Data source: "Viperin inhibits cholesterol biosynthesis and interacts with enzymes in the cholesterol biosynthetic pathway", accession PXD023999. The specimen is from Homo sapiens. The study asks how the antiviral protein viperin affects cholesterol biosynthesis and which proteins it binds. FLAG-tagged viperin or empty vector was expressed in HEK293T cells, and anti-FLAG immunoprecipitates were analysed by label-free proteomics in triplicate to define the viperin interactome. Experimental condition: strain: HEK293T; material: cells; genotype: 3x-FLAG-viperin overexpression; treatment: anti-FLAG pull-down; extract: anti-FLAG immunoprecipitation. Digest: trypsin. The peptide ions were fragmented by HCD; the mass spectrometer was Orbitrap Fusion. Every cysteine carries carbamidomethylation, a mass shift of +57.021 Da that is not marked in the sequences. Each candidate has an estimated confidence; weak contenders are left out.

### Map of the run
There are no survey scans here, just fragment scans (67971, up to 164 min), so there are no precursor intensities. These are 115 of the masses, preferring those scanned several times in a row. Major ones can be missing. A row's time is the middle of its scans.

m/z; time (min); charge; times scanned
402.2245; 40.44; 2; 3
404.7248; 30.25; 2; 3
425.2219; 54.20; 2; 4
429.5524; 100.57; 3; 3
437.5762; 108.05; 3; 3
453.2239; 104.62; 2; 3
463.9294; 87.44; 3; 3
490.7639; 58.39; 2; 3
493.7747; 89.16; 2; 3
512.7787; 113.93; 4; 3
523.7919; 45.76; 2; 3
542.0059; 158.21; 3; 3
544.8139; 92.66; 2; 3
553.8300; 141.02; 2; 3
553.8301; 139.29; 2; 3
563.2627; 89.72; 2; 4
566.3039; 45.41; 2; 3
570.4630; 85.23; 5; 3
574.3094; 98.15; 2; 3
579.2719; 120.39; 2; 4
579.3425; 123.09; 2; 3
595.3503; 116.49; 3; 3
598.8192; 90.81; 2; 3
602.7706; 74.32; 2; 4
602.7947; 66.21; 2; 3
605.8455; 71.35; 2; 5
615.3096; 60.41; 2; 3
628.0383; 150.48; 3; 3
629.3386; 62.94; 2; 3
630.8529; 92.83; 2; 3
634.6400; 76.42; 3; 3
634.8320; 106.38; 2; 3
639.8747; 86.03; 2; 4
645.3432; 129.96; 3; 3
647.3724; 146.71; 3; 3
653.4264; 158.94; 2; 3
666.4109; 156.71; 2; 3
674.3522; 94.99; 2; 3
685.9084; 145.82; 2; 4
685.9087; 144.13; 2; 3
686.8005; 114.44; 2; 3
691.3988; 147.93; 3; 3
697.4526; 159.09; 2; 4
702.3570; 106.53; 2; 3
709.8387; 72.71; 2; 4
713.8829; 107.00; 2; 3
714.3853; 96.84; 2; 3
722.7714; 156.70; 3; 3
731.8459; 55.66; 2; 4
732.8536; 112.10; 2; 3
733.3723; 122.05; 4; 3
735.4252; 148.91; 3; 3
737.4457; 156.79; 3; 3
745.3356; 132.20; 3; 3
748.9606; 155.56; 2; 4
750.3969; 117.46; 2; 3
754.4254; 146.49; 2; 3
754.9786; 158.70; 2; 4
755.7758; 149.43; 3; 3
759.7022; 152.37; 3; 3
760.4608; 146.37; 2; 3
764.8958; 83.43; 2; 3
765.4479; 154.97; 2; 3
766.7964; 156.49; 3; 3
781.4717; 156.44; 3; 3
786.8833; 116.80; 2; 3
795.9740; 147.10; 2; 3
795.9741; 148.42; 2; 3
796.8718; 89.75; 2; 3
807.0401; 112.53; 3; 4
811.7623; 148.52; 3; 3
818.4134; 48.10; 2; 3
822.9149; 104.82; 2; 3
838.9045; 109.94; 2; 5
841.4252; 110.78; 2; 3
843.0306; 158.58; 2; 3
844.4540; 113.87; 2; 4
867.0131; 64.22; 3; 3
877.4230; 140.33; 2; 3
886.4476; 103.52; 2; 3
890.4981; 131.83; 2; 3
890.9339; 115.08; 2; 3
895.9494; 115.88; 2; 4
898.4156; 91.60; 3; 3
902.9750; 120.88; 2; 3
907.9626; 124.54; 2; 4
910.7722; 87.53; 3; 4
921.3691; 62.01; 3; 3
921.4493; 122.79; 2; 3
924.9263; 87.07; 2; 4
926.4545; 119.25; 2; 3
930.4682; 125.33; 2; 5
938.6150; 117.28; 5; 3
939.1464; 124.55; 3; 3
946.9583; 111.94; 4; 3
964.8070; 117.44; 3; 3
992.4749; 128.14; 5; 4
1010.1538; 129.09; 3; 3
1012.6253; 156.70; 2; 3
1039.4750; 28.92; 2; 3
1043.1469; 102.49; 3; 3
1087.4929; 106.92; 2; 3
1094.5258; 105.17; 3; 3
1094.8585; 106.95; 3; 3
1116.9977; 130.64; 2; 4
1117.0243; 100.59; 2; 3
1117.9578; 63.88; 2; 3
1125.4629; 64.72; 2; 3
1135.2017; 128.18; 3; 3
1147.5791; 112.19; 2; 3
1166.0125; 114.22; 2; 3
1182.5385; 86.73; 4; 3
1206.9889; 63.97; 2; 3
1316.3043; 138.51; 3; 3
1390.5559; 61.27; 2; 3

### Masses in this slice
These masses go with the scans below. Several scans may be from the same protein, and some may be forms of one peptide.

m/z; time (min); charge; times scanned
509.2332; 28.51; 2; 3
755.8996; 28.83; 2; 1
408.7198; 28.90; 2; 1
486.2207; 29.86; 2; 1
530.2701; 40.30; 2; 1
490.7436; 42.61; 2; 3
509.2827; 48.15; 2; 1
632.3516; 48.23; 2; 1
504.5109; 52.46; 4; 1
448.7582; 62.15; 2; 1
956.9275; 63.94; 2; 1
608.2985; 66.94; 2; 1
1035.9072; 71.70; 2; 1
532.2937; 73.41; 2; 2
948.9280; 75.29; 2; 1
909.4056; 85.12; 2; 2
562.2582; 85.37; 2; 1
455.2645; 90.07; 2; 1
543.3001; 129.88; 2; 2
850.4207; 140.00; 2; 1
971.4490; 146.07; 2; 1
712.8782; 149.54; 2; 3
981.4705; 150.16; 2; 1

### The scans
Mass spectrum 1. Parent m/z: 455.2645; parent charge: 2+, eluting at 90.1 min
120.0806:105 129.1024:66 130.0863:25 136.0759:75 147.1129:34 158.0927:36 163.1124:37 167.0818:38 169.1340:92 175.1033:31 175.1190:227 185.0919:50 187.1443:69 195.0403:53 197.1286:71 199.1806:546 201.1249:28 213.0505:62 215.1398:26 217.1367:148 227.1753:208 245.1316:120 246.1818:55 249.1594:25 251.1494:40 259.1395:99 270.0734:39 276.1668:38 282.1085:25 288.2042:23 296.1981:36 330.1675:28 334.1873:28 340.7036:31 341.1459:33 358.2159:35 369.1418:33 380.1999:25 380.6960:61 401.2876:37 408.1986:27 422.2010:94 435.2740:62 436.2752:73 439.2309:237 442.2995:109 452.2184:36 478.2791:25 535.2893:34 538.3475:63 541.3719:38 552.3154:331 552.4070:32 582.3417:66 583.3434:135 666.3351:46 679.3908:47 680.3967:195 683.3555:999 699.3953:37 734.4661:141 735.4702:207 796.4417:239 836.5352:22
Ranked matches:
1. LLMLYTR (confidence 0.99)
Matched peaks:
m/z 175.1190: y1
m/z 276.1668: y2
m/z 439.2309: y3
m/z 552.3154: y4
m/z 683.3555: y5
m/z 796.4417: y6
m/z 227.1753: b2
m/z 358.2159: b3
m/z 158.0927: y1-NH3
m/z 259.1395: y2-NH3
m/z 422.2010: y3-NH3
m/z 535.2893: y4-NH3
m/z 666.3351: y5-NH3
m/z 199.1806: a2
m/z 217.1367: internal-LM-CO
m/z 245.1316: internal-LM
m/z 408.1986: internal-MLY
m/z 136.0759: immonium Y

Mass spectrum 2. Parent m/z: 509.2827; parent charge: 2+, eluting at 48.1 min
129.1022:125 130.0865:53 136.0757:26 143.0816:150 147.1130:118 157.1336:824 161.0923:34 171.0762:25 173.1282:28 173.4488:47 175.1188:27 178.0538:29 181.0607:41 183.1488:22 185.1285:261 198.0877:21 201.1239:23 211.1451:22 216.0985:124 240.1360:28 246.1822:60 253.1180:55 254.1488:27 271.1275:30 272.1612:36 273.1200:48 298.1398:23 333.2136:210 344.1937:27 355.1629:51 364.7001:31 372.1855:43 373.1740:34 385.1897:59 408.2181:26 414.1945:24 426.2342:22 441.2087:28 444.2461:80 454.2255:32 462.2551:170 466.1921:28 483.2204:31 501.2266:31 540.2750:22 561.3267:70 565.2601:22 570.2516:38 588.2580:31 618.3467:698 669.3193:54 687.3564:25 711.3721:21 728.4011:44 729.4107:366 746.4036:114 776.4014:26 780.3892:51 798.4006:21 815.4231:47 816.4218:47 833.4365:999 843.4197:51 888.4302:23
Ranked matches:
1. ALSQGVESVK (confidence 0.99)
Matched peaks:
m/z 147.1130: y1
m/z 246.1822: y2
m/z 333.2136: y3
m/z 462.2551: y4
m/z 561.3267: y5
m/z 618.3467: y6
m/z 746.4036: y7
m/z 833.4365: y8
m/z 185.1285: b2
m/z 272.1612: b3
m/z 129.1022: y1-H2O
m/z 130.0865: y1-NH3
m/z 444.2461: y4-H2O
m/z 728.4011: y7-H2O
m/z 364.7001: y7-H2O 2+
m/z 815.4231: y8-H2O
m/z 408.2181: y8-H2O 2+
m/z 254.1488: b3-H2O
m/z 157.1336: a2
m/z 173.1282: internal-LS-CO
m/z 198.0877: internal-SQ-H2O
m/z 201.1239: internal-LS
m/z 216.0985: internal-SQ
m/z 273.1200: internal-SQG
m/z 372.1855: internal-SQGV
m/z 373.1740: internal-GVES
m/z 816.4218: y8-H2O isotope

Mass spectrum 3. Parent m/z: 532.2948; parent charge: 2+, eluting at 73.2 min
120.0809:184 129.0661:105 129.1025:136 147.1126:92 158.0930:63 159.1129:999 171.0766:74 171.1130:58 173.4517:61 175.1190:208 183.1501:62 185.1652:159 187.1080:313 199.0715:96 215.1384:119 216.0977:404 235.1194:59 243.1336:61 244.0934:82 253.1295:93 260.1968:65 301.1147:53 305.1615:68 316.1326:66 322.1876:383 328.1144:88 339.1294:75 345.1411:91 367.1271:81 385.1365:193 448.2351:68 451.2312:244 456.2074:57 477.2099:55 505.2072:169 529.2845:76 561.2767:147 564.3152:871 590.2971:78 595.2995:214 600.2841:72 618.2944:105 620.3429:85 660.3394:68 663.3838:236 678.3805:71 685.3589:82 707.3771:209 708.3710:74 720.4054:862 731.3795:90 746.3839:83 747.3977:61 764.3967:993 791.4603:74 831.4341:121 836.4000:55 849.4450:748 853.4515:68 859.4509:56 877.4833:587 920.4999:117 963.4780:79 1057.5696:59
Ranked matches:
1. SVIGSSCLIK (confidence 0.99)
Matched peaks:
m/z 147.1126: y1
m/z 260.1968: y2
m/z 620.3429: y5
m/z 707.3771: y6
m/z 764.3967: y7
m/z 877.4833: y8
m/z 187.1080: b2
m/z 129.1025: y1-H2O
m/z 746.3839: y7-H2O
m/z 159.1129: a2
Apparently also in the isolation window: TNEGVIEFR, charge 2, m/z 532.77; its peaks: y1 175.1190, b2 216.0977, y2 322.1876, b3 345.1411, y3 451.2312, y4 564.3152, y5 663.3838, y6 720.4054, y7 849.4450

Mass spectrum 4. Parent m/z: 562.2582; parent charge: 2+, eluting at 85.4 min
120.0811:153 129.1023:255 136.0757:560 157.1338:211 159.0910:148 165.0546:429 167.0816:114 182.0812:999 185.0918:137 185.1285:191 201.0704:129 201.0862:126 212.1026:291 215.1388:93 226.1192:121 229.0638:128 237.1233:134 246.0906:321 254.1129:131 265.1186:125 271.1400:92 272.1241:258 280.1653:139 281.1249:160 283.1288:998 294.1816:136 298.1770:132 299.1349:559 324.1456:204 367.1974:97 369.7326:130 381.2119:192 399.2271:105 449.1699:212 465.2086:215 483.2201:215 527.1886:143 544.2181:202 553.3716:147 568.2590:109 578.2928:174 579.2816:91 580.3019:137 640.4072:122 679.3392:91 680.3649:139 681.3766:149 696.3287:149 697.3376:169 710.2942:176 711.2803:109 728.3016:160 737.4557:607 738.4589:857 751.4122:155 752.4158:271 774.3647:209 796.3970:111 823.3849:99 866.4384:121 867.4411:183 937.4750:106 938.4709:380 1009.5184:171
Ranked matches:
1. MNPNSPSITY (confidence 0.99)
Matched peaks:
m/z 182.0812: y1
m/z 283.1288: y2
m/z 580.3019: y5
m/z 246.0906: b2
m/z 544.2181: b5
m/z 728.3016: b7
m/z 265.1186: y2-H2O
m/z 229.0638: b2-NH3
m/z 527.1886: b5-NH3
m/z 710.2942: b7-H2O
m/z 711.2803: b7-NH3
m/z 254.1129: internal-SPS-H2O
m/z 272.1241: internal-SPS
m/z 280.1653: internal-PSI-H2O
m/z 281.1249: internal-PNS-H2O
m/z 298.1770: internal-PSI
m/z 299.1349: internal-PNS
m/z 483.2201: internal-PNSPS
m/z 136.0757: immonium Y

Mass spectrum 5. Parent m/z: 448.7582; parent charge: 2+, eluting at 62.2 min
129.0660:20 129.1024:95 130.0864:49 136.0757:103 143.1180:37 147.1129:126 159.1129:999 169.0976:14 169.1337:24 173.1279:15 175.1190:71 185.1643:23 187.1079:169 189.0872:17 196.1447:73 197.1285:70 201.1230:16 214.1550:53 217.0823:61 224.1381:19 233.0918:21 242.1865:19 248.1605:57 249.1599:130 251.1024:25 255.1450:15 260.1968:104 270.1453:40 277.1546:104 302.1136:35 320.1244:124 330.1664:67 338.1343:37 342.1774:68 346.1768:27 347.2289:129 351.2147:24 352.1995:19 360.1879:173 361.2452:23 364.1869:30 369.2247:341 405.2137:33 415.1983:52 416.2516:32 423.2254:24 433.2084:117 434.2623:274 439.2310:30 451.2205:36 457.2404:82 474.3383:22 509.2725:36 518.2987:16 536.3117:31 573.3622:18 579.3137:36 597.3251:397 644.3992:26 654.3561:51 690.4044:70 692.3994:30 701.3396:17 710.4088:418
Ranked matches:
1. SVIYSSLK (confidence 0.99)
Matched peaks:
m/z 147.1129: y1
m/z 260.1968: y2
m/z 347.2289: y3
m/z 434.2623: y4
m/z 597.3251: y5
m/z 710.4088: y6
m/z 187.1079: b2
m/z 129.1024: y1-H2O
m/z 130.0864: y1-NH3
m/z 242.1865: y2-H2O
m/z 416.2516: y4-H2O
m/z 579.3137: y5-H2O
m/z 692.3994: y6-H2O
m/z 169.0976: b2-H2O
m/z 159.1129: a2
m/z 173.1279: internal-SL-CO
m/z 201.1230: internal-SL
m/z 233.0918: internal-YS-H2O
m/z 249.1599: internal-IY-CO
m/z 251.1024: internal-YS
m/z 277.1546: internal-IY
m/z 320.1244: internal-YSS-H2O
m/z 338.1343: internal-YSS
m/z 346.1768: internal-IYS-H2O
m/z 364.1869: internal-IYS
m/z 451.2205: internal-IYSS
m/z 136.0757: immonium Y

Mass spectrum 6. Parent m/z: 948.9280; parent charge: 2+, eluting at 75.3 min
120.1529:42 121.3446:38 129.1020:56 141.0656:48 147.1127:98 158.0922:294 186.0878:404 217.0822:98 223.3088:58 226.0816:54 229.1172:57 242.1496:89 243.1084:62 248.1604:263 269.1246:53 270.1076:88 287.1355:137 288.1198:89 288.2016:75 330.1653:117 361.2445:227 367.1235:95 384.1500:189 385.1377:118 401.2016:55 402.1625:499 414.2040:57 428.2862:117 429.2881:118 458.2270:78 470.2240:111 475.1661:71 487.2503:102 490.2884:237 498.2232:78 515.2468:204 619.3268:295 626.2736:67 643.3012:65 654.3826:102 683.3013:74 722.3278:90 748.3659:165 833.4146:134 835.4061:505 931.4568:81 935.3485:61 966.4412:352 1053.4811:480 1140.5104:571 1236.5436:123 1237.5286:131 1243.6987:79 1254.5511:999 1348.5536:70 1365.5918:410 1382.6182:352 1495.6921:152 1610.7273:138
Ranked matches:
1. NATDLQNSSMSEEELTK (confidence 0.99)
Matched peaks:
m/z 147.1127: y1
m/z 248.1604: y2
m/z 361.2445: y3
m/z 490.2884: y4
m/z 619.3268: y5
m/z 748.3659: y6
m/z 835.4061: y7
m/z 966.4412: y8
m/z 1053.4811: y9
m/z 1140.5104: y10
m/z 1254.5511: y11
m/z 1382.6182: y12
m/z 1495.6921: y13
m/z 1610.7273: y14
m/z 186.0878: b2
m/z 287.1355: b3
m/z 402.1625: b4
m/z 515.2468: b5
m/z 643.3012: b6
m/z 129.1020: y1-H2O
m/z 1236.5436: y11-H2O
m/z 1237.5286: y11-NH3
m/z 1365.5918: y12-NH3
m/z 683.3013: y12-NH3 2+
m/z 269.1246: b3-H2O
m/z 270.1076: b3-NH3
m/z 384.1500: b4-H2O
m/z 385.1377: b4-NH3
m/z 498.2232: b5-NH3
m/z 626.2736: b6-NH3
m/z 158.0922: a2
m/z 487.2503: a5
m/z 217.0822: internal-TD
m/z 229.1172: internal-DL
m/z 242.1496: internal-LQ
m/z 243.1084: internal-QN
m/z 288.1198: internal-ATD
m/z 330.1653: internal-TDL
m/z 401.2016: internal-ATDL
m/z 458.2270: internal-TDLQ
m/z 475.1661: internal-SEEE

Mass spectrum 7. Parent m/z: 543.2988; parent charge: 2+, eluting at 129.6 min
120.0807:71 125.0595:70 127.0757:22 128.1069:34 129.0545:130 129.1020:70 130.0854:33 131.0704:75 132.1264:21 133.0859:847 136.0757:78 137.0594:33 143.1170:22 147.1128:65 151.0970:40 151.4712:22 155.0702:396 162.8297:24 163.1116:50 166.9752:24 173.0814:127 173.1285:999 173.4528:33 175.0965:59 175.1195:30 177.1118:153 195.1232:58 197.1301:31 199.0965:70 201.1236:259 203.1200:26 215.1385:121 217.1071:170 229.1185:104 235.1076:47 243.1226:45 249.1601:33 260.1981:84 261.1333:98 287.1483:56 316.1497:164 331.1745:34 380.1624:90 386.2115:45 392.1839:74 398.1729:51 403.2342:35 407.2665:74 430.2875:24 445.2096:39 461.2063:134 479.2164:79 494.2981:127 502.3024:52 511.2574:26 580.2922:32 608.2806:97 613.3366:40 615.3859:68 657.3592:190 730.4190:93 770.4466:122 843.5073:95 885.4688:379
Ranked matches:
1. SLDIYSFIK (confidence 0.99)
Matched peaks:
m/z 147.1128: y1
m/z 260.1981: y2
m/z 407.2665: y3
m/z 494.2981: y4
m/z 657.3592: y5
m/z 770.4466: y6
m/z 885.4688: y7
m/z 201.1236: b2
m/z 316.1497: b3
m/z 129.1020: y1-H2O
m/z 130.0854: y1-NH3
m/z 173.1285: a2
m/z 380.1624: internal-YSF-H2O
m/z 392.1839: internal-DIY
m/z 398.1729: internal-YSF
m/z 479.2164: internal-DIYS
m/z 511.2574: internal-IYSF
m/z 120.0807: immonium F
m/z 136.0757: immonium Y

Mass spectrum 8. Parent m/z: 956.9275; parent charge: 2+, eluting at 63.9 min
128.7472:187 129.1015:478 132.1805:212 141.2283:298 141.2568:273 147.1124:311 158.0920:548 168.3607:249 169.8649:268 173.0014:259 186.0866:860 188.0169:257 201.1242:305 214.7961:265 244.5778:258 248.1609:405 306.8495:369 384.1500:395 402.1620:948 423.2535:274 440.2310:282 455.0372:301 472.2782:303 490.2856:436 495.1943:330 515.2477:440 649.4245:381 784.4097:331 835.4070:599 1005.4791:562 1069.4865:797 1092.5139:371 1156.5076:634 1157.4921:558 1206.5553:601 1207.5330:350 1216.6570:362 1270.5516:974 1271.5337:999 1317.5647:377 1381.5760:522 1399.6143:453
Compared with scan 6, this peptide measures about 16.00 Da heavier. Shared peaks include scan 6's b2, b4, b5, y1, y2, y4 and y7. Moved by the same mass: that scan's y9 to 1069.4865, y10 to 1156.5076, y11 to 1270.5516.
Ranked matches:
1. NATDLQNSSM(ox)SEEELTK (confidence 0.99)
Matched peaks:
m/z 147.1124: y1
m/z 248.1609: y2
m/z 490.2856: y4
m/z 835.4070: y7
m/z 1069.4865: y9
m/z 1156.5076: y10
m/z 1270.5516: y11
m/z 186.0866: b2
m/z 402.1620: b4
m/z 515.2477: b5
m/z 129.1015: y1-H2O
m/z 472.2782: y4-H2O
m/z 1005.4791: y9-CH4SO
m/z 1092.5139: y10-CH4SO
m/z 1206.5553: y11-CH4SO
m/z 1381.5760: y12-NH3
m/z 384.1500: b4-H2O
m/z 158.0920: a2

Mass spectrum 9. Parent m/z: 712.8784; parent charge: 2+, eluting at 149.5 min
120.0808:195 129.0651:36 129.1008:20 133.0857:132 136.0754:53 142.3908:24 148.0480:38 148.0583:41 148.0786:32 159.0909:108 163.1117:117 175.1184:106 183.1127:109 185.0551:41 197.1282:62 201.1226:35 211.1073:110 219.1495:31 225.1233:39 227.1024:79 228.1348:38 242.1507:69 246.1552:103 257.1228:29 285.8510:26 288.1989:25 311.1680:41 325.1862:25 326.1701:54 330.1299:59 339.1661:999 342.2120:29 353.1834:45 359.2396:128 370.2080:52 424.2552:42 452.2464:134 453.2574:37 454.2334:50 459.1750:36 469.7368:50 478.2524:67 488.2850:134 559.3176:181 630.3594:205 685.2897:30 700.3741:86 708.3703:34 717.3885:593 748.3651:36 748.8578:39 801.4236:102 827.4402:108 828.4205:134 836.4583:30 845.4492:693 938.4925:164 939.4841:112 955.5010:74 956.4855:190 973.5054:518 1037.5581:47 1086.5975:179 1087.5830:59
Ranked matches: no peptide assigned

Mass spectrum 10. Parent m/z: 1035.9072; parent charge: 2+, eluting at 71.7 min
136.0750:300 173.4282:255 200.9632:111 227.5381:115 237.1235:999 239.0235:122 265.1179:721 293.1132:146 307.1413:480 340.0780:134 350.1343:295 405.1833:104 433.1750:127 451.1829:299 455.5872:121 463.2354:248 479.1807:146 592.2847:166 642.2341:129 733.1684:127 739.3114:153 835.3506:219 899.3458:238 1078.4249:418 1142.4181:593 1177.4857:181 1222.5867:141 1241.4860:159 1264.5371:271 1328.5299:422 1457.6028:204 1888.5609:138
Ranked matches:
1. TYADYESVNECM(ox)EGVCK (confidence 0.99)
Matched peaks:
m/z 307.1413: y2
m/z 463.2354: y4
m/z 592.2847: y5
m/z 739.3114: y6
m/z 899.3458: y7
m/z 1142.4181: y9
m/z 1241.4860: y10
m/z 1328.5299: y11
m/z 265.1179: b2
m/z 451.1829: b4
m/z 1078.4249: y9-CH4SO
m/z 1264.5371: y11-CH4SO
m/z 433.1750: b4-H2O
m/z 237.1235: a2
m/z 293.1132: internal-YE
m/z 350.1343: internal-YAD
m/z 479.1807: internal-ADYE
m/z 136.0750: immonium Y

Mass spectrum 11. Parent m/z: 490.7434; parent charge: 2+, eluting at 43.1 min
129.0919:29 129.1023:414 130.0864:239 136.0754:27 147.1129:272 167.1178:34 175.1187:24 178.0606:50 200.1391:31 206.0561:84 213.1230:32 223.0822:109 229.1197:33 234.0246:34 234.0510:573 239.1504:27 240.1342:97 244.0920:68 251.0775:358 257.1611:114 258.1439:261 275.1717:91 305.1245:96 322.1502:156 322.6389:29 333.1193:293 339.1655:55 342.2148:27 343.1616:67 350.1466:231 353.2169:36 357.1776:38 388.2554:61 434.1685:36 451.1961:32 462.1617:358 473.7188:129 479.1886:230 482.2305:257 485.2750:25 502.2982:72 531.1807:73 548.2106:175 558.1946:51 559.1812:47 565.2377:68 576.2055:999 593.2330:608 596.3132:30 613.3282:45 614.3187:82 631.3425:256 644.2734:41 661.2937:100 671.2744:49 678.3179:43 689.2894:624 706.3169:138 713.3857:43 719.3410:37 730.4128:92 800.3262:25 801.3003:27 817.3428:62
Ranked matches:
1. WYENLQK (confidence 0.98)
Matched peaks:
m/z 147.1129: y1
m/z 275.1717: y2
m/z 388.2554: y3
m/z 502.2982: y4
m/z 631.3425: y5
m/z 350.1466: b2
m/z 479.1886: b3
m/z 593.2330: b4
m/z 706.3169: b5
m/z 129.1023: y1-H2O
m/z 130.0864: y1-NH3
m/z 257.1611: y2-H2O
m/z 258.1439: y2-NH3
m/z 485.2750: y4-NH3
m/z 613.3282: y5-H2O
m/z 614.3187: y5-NH3
m/z 576.2055: b4-NH3
m/z 689.2894: b5-NH3
m/z 817.3428: b6-NH3
m/z 322.1502: a2
m/z 451.1961: a3
m/z 565.2377: a4
m/z 482.2305: precursor-NH3 2+
m/z 244.0920: internal-EN
m/z 339.1655: internal-ENL-H2O
m/z 357.1776: internal-ENL
m/z 136.0754: immonium Y

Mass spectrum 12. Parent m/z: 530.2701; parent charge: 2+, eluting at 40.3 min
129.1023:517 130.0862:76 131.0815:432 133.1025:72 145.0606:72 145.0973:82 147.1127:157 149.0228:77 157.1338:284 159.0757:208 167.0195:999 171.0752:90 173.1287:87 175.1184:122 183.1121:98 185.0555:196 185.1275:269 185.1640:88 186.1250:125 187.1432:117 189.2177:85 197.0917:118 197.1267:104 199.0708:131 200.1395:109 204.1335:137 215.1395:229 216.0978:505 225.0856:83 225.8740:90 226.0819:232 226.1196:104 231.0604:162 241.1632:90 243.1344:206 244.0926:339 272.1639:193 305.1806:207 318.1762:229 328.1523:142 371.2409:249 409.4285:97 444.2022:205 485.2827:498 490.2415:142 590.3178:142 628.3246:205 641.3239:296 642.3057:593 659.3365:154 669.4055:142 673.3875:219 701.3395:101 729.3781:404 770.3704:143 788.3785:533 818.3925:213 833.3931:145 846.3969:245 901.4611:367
Ranked matches:
1. SALEQPETGK (confidence 0.99)
Matched peaks:
m/z 147.1127: y1
m/z 204.1335: y2
m/z 305.1806: y3
m/z 659.3365: y6
m/z 788.3785: y7
m/z 901.4611: y8
m/z 159.0757: b2
m/z 272.1639: b3
m/z 129.1023: y1-H2O
m/z 130.0862: y1-NH3
m/z 186.1250: y2-H2O
m/z 641.3239: y6-H2O
m/z 642.3057: y6-NH3
m/z 770.3704: y7-H2O
m/z 131.0815: a2
m/z 328.1523: internal-PET

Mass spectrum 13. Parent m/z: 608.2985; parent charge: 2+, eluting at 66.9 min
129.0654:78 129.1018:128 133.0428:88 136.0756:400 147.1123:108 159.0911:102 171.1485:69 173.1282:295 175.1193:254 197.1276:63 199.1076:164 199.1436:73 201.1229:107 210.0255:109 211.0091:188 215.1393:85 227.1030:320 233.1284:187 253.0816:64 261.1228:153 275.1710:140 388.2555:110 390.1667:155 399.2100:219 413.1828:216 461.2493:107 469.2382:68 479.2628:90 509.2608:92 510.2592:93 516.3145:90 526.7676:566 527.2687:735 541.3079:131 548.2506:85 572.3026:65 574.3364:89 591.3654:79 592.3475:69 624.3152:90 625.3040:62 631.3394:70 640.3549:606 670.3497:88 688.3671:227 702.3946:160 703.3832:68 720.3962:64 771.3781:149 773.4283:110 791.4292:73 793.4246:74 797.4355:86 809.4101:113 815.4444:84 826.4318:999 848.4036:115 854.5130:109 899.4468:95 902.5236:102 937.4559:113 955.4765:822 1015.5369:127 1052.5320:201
Ranked matches:
1. YPEWLQSHR (confidence 0.99)
Matched peaks:
m/z 175.1193: y1
m/z 399.2100: y3
m/z 527.2687: y4
m/z 640.3549: y5
m/z 826.4318: y6
m/z 955.4765: y7
m/z 1052.5320: y8
m/z 526.7676: y8 2+
m/z 261.1228: b2
m/z 390.1667: b3
m/z 509.2608: y4-H2O
m/z 809.4101: y6-NH3
m/z 469.2382: y7-H2O 2+
m/z 233.1284: a2
m/z 199.1076: internal-PE-CO
m/z 227.1030: internal-PE
m/z 413.1828: internal-PEW
m/z 136.0756: immonium Y
m/z 159.0911: immonium W

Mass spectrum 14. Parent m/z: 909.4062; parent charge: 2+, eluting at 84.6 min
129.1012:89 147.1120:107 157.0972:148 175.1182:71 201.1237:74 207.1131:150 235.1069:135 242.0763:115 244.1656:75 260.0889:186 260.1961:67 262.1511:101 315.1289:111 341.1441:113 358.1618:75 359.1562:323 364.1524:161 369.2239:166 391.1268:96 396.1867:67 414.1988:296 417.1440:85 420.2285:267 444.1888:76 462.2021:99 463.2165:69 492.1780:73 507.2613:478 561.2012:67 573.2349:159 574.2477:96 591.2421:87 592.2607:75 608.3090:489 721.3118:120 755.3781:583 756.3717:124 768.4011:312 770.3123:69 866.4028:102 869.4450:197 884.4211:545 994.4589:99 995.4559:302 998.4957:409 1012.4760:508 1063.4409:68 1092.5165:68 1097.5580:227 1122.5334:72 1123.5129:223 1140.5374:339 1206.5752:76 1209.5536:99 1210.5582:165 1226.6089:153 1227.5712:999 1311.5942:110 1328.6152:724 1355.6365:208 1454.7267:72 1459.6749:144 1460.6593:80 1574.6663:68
Ranked matches:
1. VGSDMTSQQEFTSCLK (confidence 0.99)
Matched peaks:
m/z 147.1120: y1
m/z 260.1961: y2
m/z 420.2285: y3
m/z 507.2613: y4
m/z 608.3090: y5
m/z 755.3781: y6
m/z 884.4211: y7
m/z 1012.4760: y8
m/z 1140.5374: y9
m/z 1227.5712: y10
m/z 1328.6152: y11
m/z 157.0972: b2
m/z 359.1562: b4
m/z 591.2421: b6
m/z 1063.4409: b10
m/z 866.4028: y7-H2O
m/z 994.4589: y8-H2O
m/z 995.4559: y8-NH3
m/z 1122.5334: y9-H2O
m/z 1123.5129: y9-NH3
m/z 1209.5536: y10-H2O
m/z 1311.5942: y11-NH3
m/z 341.1441: b4-H2O
m/z 573.2349: b6-H2O
m/z 129.1012: a2
m/z 242.0763: internal-GSD-H2O
m/z 260.0889: internal-GSD
m/z 391.1268: internal-GSDM
m/z 462.2021: internal-TSCL

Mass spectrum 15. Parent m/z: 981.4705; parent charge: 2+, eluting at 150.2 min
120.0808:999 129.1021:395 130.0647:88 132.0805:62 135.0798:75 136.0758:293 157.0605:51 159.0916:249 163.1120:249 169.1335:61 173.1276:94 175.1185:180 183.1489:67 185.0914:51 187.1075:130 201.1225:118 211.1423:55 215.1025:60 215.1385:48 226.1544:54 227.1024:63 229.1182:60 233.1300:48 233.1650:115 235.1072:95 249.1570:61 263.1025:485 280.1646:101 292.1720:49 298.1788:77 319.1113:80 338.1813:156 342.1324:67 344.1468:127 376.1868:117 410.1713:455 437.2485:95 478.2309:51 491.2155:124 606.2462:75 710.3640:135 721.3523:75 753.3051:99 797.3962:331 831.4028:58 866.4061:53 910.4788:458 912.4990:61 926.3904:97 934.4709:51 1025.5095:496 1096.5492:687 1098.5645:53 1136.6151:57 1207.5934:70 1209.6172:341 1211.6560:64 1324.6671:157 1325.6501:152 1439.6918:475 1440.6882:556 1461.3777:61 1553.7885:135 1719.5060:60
Ranked matches:
1. FDFIDDLADLSCLVYR (confidence 0.99)
Matched peaks:
m/z 175.1185: y1
m/z 338.1813: y2
m/z 437.2485: y3
m/z 710.3640: y5
m/z 797.3962: y6
m/z 910.4788: y7
m/z 1025.5095: y8
m/z 1096.5492: y9
m/z 1209.6172: y10
m/z 1324.6671: y11
m/z 1439.6918: y12
m/z 263.1025: b2
m/z 410.1713: b3
m/z 753.3051: b6
m/z 866.4061: b7
m/z 235.1072: a2
m/z 173.1276: internal-LS-CO
m/z 201.1225: internal-LS
m/z 229.1182: internal-ID
m/z 344.1468: internal-IDD
m/z 376.1868: internal-DFI
m/z 491.2155: internal-DFID
m/z 120.0808: immonium F
m/z 136.0758: immonium Y
m/z 1440.6882: y12 isotope

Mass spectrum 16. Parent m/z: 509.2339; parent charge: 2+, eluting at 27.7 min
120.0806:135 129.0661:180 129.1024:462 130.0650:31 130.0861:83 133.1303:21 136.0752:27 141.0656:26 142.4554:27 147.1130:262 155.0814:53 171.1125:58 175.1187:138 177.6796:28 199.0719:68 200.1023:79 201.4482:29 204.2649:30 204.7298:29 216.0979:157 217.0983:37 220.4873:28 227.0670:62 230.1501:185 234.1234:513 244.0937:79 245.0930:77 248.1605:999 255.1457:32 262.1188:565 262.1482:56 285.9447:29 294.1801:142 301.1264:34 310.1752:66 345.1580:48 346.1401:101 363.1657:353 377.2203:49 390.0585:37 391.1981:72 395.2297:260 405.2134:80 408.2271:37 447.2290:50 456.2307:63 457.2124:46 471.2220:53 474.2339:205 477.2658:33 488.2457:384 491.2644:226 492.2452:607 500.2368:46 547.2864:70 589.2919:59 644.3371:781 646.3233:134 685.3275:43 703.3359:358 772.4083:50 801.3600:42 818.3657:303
Ranked matches:
1. AGADGGTPTDR (confidence 0.99)
Matched peaks:
m/z 175.1187: y1
m/z 391.1981: y3
m/z 488.2457: y4
m/z 589.2919: y5
m/z 646.3233: y6
m/z 703.3359: y7
m/z 818.3657: y8
m/z 129.0661: b2
m/z 200.1023: b3
m/z 471.2220: y4-NH3
m/z 685.3275: y7-H2O

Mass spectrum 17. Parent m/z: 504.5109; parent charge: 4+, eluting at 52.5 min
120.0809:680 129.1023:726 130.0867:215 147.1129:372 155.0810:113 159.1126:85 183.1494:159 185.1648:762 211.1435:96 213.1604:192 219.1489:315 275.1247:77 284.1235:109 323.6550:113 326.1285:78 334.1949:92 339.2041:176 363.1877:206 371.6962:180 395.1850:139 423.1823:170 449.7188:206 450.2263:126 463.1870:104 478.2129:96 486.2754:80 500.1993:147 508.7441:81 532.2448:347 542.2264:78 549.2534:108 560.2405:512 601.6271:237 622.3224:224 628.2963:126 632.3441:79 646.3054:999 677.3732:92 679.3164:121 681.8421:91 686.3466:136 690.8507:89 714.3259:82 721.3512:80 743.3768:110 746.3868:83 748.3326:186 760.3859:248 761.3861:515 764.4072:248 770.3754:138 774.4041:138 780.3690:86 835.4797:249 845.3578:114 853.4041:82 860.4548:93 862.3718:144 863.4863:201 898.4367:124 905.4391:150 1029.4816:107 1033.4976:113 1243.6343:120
Ranked matches:
1. VLPGMHHPIQMKPADSEK (confidence 0.99)
Matched peaks:
m/z 147.1129: y1
m/z 363.1877: y3
m/z 478.2129: y4
m/z 549.2534: y5
m/z 275.1247: y5 2+
m/z 646.3054: y6
m/z 323.6550: y6 2+
m/z 774.4041: y7
m/z 905.4391: y8
m/z 1033.4976: y9
m/z 1243.6343: y11
m/z 622.3224: y11 2+
m/z 690.8507: y12 2+
m/z 853.4041: y15 2+
m/z 601.6271: y16 3+
m/z 213.1604: b2
m/z 129.1023: y1-H2O
m/z 130.0867: y1-NH3
m/z 628.2963: y6-H2O
m/z 508.7441: y9-NH3 2+
m/z 681.8421: y12-H2O 2+
m/z 185.1648: a2
m/z 284.1235: internal-PAD
m/z 326.1285: internal-GMH
m/z 339.2041: internal-PIQ
m/z 423.1823: internal-PGMH
m/z 463.1870: internal-GMHH
m/z 500.1993: internal-PADSE
m/z 560.2405: internal-PGMHH

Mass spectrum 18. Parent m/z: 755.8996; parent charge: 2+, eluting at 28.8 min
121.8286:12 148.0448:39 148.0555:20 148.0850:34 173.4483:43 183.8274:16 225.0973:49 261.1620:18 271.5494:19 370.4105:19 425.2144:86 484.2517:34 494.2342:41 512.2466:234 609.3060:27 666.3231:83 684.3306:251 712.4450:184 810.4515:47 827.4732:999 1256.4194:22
Ranked matches: unassigned

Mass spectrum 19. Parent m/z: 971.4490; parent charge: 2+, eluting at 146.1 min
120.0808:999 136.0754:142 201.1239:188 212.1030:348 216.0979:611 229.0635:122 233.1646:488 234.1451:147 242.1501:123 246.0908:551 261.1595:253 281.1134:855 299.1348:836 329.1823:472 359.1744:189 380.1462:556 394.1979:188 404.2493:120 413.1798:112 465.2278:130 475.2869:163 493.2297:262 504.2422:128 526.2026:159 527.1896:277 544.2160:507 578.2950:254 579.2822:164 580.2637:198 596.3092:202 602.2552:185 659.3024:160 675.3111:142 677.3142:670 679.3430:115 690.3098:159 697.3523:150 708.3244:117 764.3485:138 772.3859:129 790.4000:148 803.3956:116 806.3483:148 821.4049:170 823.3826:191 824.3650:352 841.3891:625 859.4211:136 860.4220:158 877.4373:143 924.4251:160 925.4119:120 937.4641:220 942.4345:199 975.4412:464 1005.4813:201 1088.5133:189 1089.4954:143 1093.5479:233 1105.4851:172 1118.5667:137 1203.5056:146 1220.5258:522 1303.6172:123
Ranked matches:
1. MNPNSPSITYDISQLFD (confidence 0.99)
Matched peaks:
m/z 281.1134: y2
m/z 394.1979: y3
m/z 246.0908: b2
m/z 544.2160: b5
m/z 841.3891: b8
m/z 942.4345: b9
m/z 1220.5258: b11
m/z 504.2422: y4-H2O
m/z 229.0635: b2-NH3
m/z 526.2026: b5-H2O
m/z 527.1896: b5-NH3
m/z 823.3826: b8-H2O
m/z 824.3650: b8-NH3
m/z 924.4251: b9-H2O
m/z 925.4119: b9-NH3
m/z 1203.5056: b11-NH3
m/z 299.1348: internal-PNS
m/z 329.1823: internal-ISQ
m/z 380.1462: internal-TYD
m/z 413.1798: internal-NPNS
m/z 493.2297: internal-ITYD
m/z 677.3142: internal-PSITYD
m/z 120.0808: immonium F
m/z 136.0754: immonium Y

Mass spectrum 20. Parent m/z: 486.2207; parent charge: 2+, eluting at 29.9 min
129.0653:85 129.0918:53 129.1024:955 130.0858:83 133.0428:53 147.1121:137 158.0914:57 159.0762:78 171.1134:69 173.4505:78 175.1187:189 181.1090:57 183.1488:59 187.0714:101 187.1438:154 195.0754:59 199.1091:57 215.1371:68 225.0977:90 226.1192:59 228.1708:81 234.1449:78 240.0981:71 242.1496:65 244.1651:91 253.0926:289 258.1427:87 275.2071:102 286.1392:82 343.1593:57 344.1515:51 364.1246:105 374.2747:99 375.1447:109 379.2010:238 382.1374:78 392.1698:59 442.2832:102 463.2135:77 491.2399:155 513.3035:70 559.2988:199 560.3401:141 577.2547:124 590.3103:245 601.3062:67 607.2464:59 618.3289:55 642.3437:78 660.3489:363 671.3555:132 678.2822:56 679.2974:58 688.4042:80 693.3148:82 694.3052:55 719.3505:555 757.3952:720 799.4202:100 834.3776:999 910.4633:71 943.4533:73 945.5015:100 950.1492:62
Ranked matches:
1. HDEVVCGR (confidence 0.99)
Matched peaks:
m/z 175.1187: y1
m/z 392.1698: y3
m/z 491.2399: y4
m/z 590.3103: y5
m/z 719.3505: y6
m/z 834.3776: y7
m/z 253.0926: b2
m/z 382.1374: b3
m/z 158.0914: y1-NH3
m/z 375.1447: y3-NH3
m/z 364.1246: b3-H2O
m/z 225.0977: a2
m/z 133.0428: immonium C(cam)

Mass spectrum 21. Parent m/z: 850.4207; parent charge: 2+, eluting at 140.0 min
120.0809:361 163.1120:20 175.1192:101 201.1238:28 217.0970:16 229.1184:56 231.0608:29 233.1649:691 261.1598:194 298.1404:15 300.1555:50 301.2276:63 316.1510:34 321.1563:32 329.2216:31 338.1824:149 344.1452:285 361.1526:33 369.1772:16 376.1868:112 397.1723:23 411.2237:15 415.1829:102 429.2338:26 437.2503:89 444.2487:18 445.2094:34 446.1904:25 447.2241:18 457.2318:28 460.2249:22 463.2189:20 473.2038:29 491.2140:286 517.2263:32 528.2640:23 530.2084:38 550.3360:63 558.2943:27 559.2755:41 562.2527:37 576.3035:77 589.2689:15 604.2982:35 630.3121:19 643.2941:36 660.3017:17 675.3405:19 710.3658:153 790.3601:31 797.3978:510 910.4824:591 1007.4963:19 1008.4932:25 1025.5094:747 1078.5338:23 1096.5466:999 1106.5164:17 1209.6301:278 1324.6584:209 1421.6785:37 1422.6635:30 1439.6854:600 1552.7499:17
Against scan 15, the neutral mass is about 262.10 Da lighter. Shared peaks include scan 15's y5, y6, y7, y8, y9, y10, y11 and y12. Moved by the same mass: that scan's b6 to 491.2140 (b4 here), b7 to 604.2982 (b5 here).
Ranked matches:
1. FIDDLADLSCLVYR (confidence 0.99)
Matched peaks:
m/z 175.1192: y1
m/z 338.1824: y2
m/z 437.2503: y3
m/z 550.3360: y4
m/z 710.3658: y5
m/z 797.3978: y6
m/z 910.4824: y7
m/z 1025.5094: y8
m/z 1096.5466: y9
m/z 1209.6301: y10
m/z 1324.6584: y11
m/z 1439.6854: y12
m/z 261.1598: b2
m/z 376.1868: b3
m/z 491.2140: b4
m/z 604.2982: b5
m/z 675.3405: b6
m/z 790.3601: b7
m/z 321.1563: y2-NH3
m/z 1007.4963: y8-H2O
m/z 1078.5338: y9-H2O
m/z 1421.6785: y12-H2O
m/z 1422.6635: y12-NH3
m/z 473.2038: b4-H2O
m/z 233.1649: a2
m/z 463.2189: a4
m/z 576.3035: a5
m/z 201.1238: internal-LS
m/z 229.1184: internal-ID
m/z 231.0608: internal-DD
m/z 298.1404: internal-DLS-H2O
m/z 300.1555: internal-DLA
m/z 316.1510: internal-DLS
m/z 344.1452: internal-IDD
m/z 361.1526: internal-LSC
m/z 415.1829: internal-DDLA
m/z 457.2318: internal-IDDL
m/z 460.2249: internal-SCLV
m/z 120.0809: immonium F

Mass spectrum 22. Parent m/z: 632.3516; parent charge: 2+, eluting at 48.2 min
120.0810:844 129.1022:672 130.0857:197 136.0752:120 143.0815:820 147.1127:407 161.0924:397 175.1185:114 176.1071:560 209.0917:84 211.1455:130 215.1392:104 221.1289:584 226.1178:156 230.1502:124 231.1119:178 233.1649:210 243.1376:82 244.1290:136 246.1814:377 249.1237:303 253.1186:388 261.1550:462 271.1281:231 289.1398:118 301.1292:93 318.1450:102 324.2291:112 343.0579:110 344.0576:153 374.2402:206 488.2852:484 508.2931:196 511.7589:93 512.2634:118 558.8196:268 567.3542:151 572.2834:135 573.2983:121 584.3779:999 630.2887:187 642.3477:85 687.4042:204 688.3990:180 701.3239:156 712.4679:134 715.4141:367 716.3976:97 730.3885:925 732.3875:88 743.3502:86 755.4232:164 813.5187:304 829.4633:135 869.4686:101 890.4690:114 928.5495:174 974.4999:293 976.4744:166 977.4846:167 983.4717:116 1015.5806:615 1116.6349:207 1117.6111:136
Ranked matches:
1. FTSDTKPIINK (confidence 0.99)
Matched peaks:
m/z 147.1127: y1
m/z 261.1550: y2
m/z 374.2402: y3
m/z 584.3779: y5
m/z 712.4679: y6
m/z 813.5187: y7
m/z 928.5495: y8
m/z 1015.5806: y9
m/z 508.2931: y9 2+
m/z 1116.6349: y10
m/z 558.8196: y10 2+
m/z 249.1237: b2
m/z 890.4690: b8
m/z 129.1022: y1-H2O
m/z 130.0857: y1-NH3
m/z 244.1290: y2-NH3
m/z 567.3542: y5-NH3
m/z 231.1119: b2-H2O
m/z 318.1450: b3-H2O
m/z 221.1289: a2
m/z 211.1455: internal-PI
m/z 230.1502: internal-TK
m/z 324.2291: internal-PII
m/z 120.0810: immonium F

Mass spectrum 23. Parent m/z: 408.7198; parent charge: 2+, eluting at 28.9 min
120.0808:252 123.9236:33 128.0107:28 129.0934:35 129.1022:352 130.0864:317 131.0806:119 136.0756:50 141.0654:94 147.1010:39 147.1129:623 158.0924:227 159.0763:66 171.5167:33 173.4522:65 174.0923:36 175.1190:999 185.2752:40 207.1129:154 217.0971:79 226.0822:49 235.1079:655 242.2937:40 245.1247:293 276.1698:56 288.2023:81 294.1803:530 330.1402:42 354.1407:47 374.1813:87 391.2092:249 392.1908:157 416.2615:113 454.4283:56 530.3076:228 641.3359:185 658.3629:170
Ranked matches:
1. GTQNQLR (confidence 0.99)
Matched peaks:
m/z 175.1190: y1
m/z 288.2023: y2
m/z 416.2615: y3
m/z 530.3076: y4
m/z 658.3629: y5
m/z 159.0763: b2
m/z 158.0924: y1-NH3
m/z 641.3359: y5-NH3
m/z 141.0654: b2-H2O
m/z 131.0806: a2

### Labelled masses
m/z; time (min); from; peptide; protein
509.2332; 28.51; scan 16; AGADGGTPTDR; ZC3H4
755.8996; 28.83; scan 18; not assigned; -
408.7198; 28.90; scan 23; GTQNQLR; ZFR
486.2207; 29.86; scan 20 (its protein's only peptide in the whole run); HDEVVCGR; RIOK3 (rests on one peptide)
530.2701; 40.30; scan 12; SALEQPETGK; ZC3H4
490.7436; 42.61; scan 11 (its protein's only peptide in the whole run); WYENLQK; USP34 (rests on one peptide)
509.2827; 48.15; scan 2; ALSQGVESVK; TIMM44
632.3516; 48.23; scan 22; FTSDTKPIINK; NUP93
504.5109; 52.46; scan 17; VLPGMHHPIQMKPADSEK; CELF1
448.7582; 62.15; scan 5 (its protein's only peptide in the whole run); SVIYSSLK; TAMM41 (or a close relative) (rests on one peptide)
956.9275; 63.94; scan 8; NATDLQNSSM(ox)SEEELTK; PEX19
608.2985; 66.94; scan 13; YPEWLQSHR; PEX19
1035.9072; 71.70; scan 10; TYADYESVNECM(ox)EGVCK; ERH
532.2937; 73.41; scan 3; SVIGSSCLIK; EIF2B3
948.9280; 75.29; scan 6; NATDLQNSSMSEEELTK; PEX19
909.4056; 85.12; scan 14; VGSDMTSQQEFTSCLK; PEX19
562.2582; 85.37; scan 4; MNPNSPSITY; ERH
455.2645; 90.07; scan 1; LLMLYTR; NUP93
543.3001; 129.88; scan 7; SLDIYSFIK; EIF2B3
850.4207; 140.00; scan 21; FIDDLADLSCLVYR; ERH
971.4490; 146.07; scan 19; MNPNSPSITYDISQLFD; ERH
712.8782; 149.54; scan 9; not assigned; -
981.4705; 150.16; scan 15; FDFIDDLADLSCLVYR; ERH

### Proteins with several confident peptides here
- Scans 1 and 22: 2 peptides of Nuclear pore complex protein Nup93 (NUP93, Q8N1F7). These scans cover residues 531-537 and 601-611 of its 819 residues.
- Scans 3 and 7: 2 peptides of Translation initiation factor eIF2B subunit gamma (EIF2B3, Q9NR50). These scans cover residues 260-268 and 373-382 of its 452 residues.
- Scans 4, 10, 15, 19 and 21: 5 peptides of Enhancer of rudimentary homolog (ERH, P84090). These scans cover residues 18-34 and 43-73 of its 104 residues.
- Scans 6, 8, 13 and 14: 3 peptides of Peroxisomal biogenesis factor 19 (PEX19, P40855). These scans cover residues 115-130, 139-155 and 199-207 of its 299 residues.
- Scans 12 and 16: 2 peptides of Zinc finger CCCH domain-containing protein 4 (ZC3H4, Q9UPT8). These scans cover residues 1194-1214 of its 1303 residues.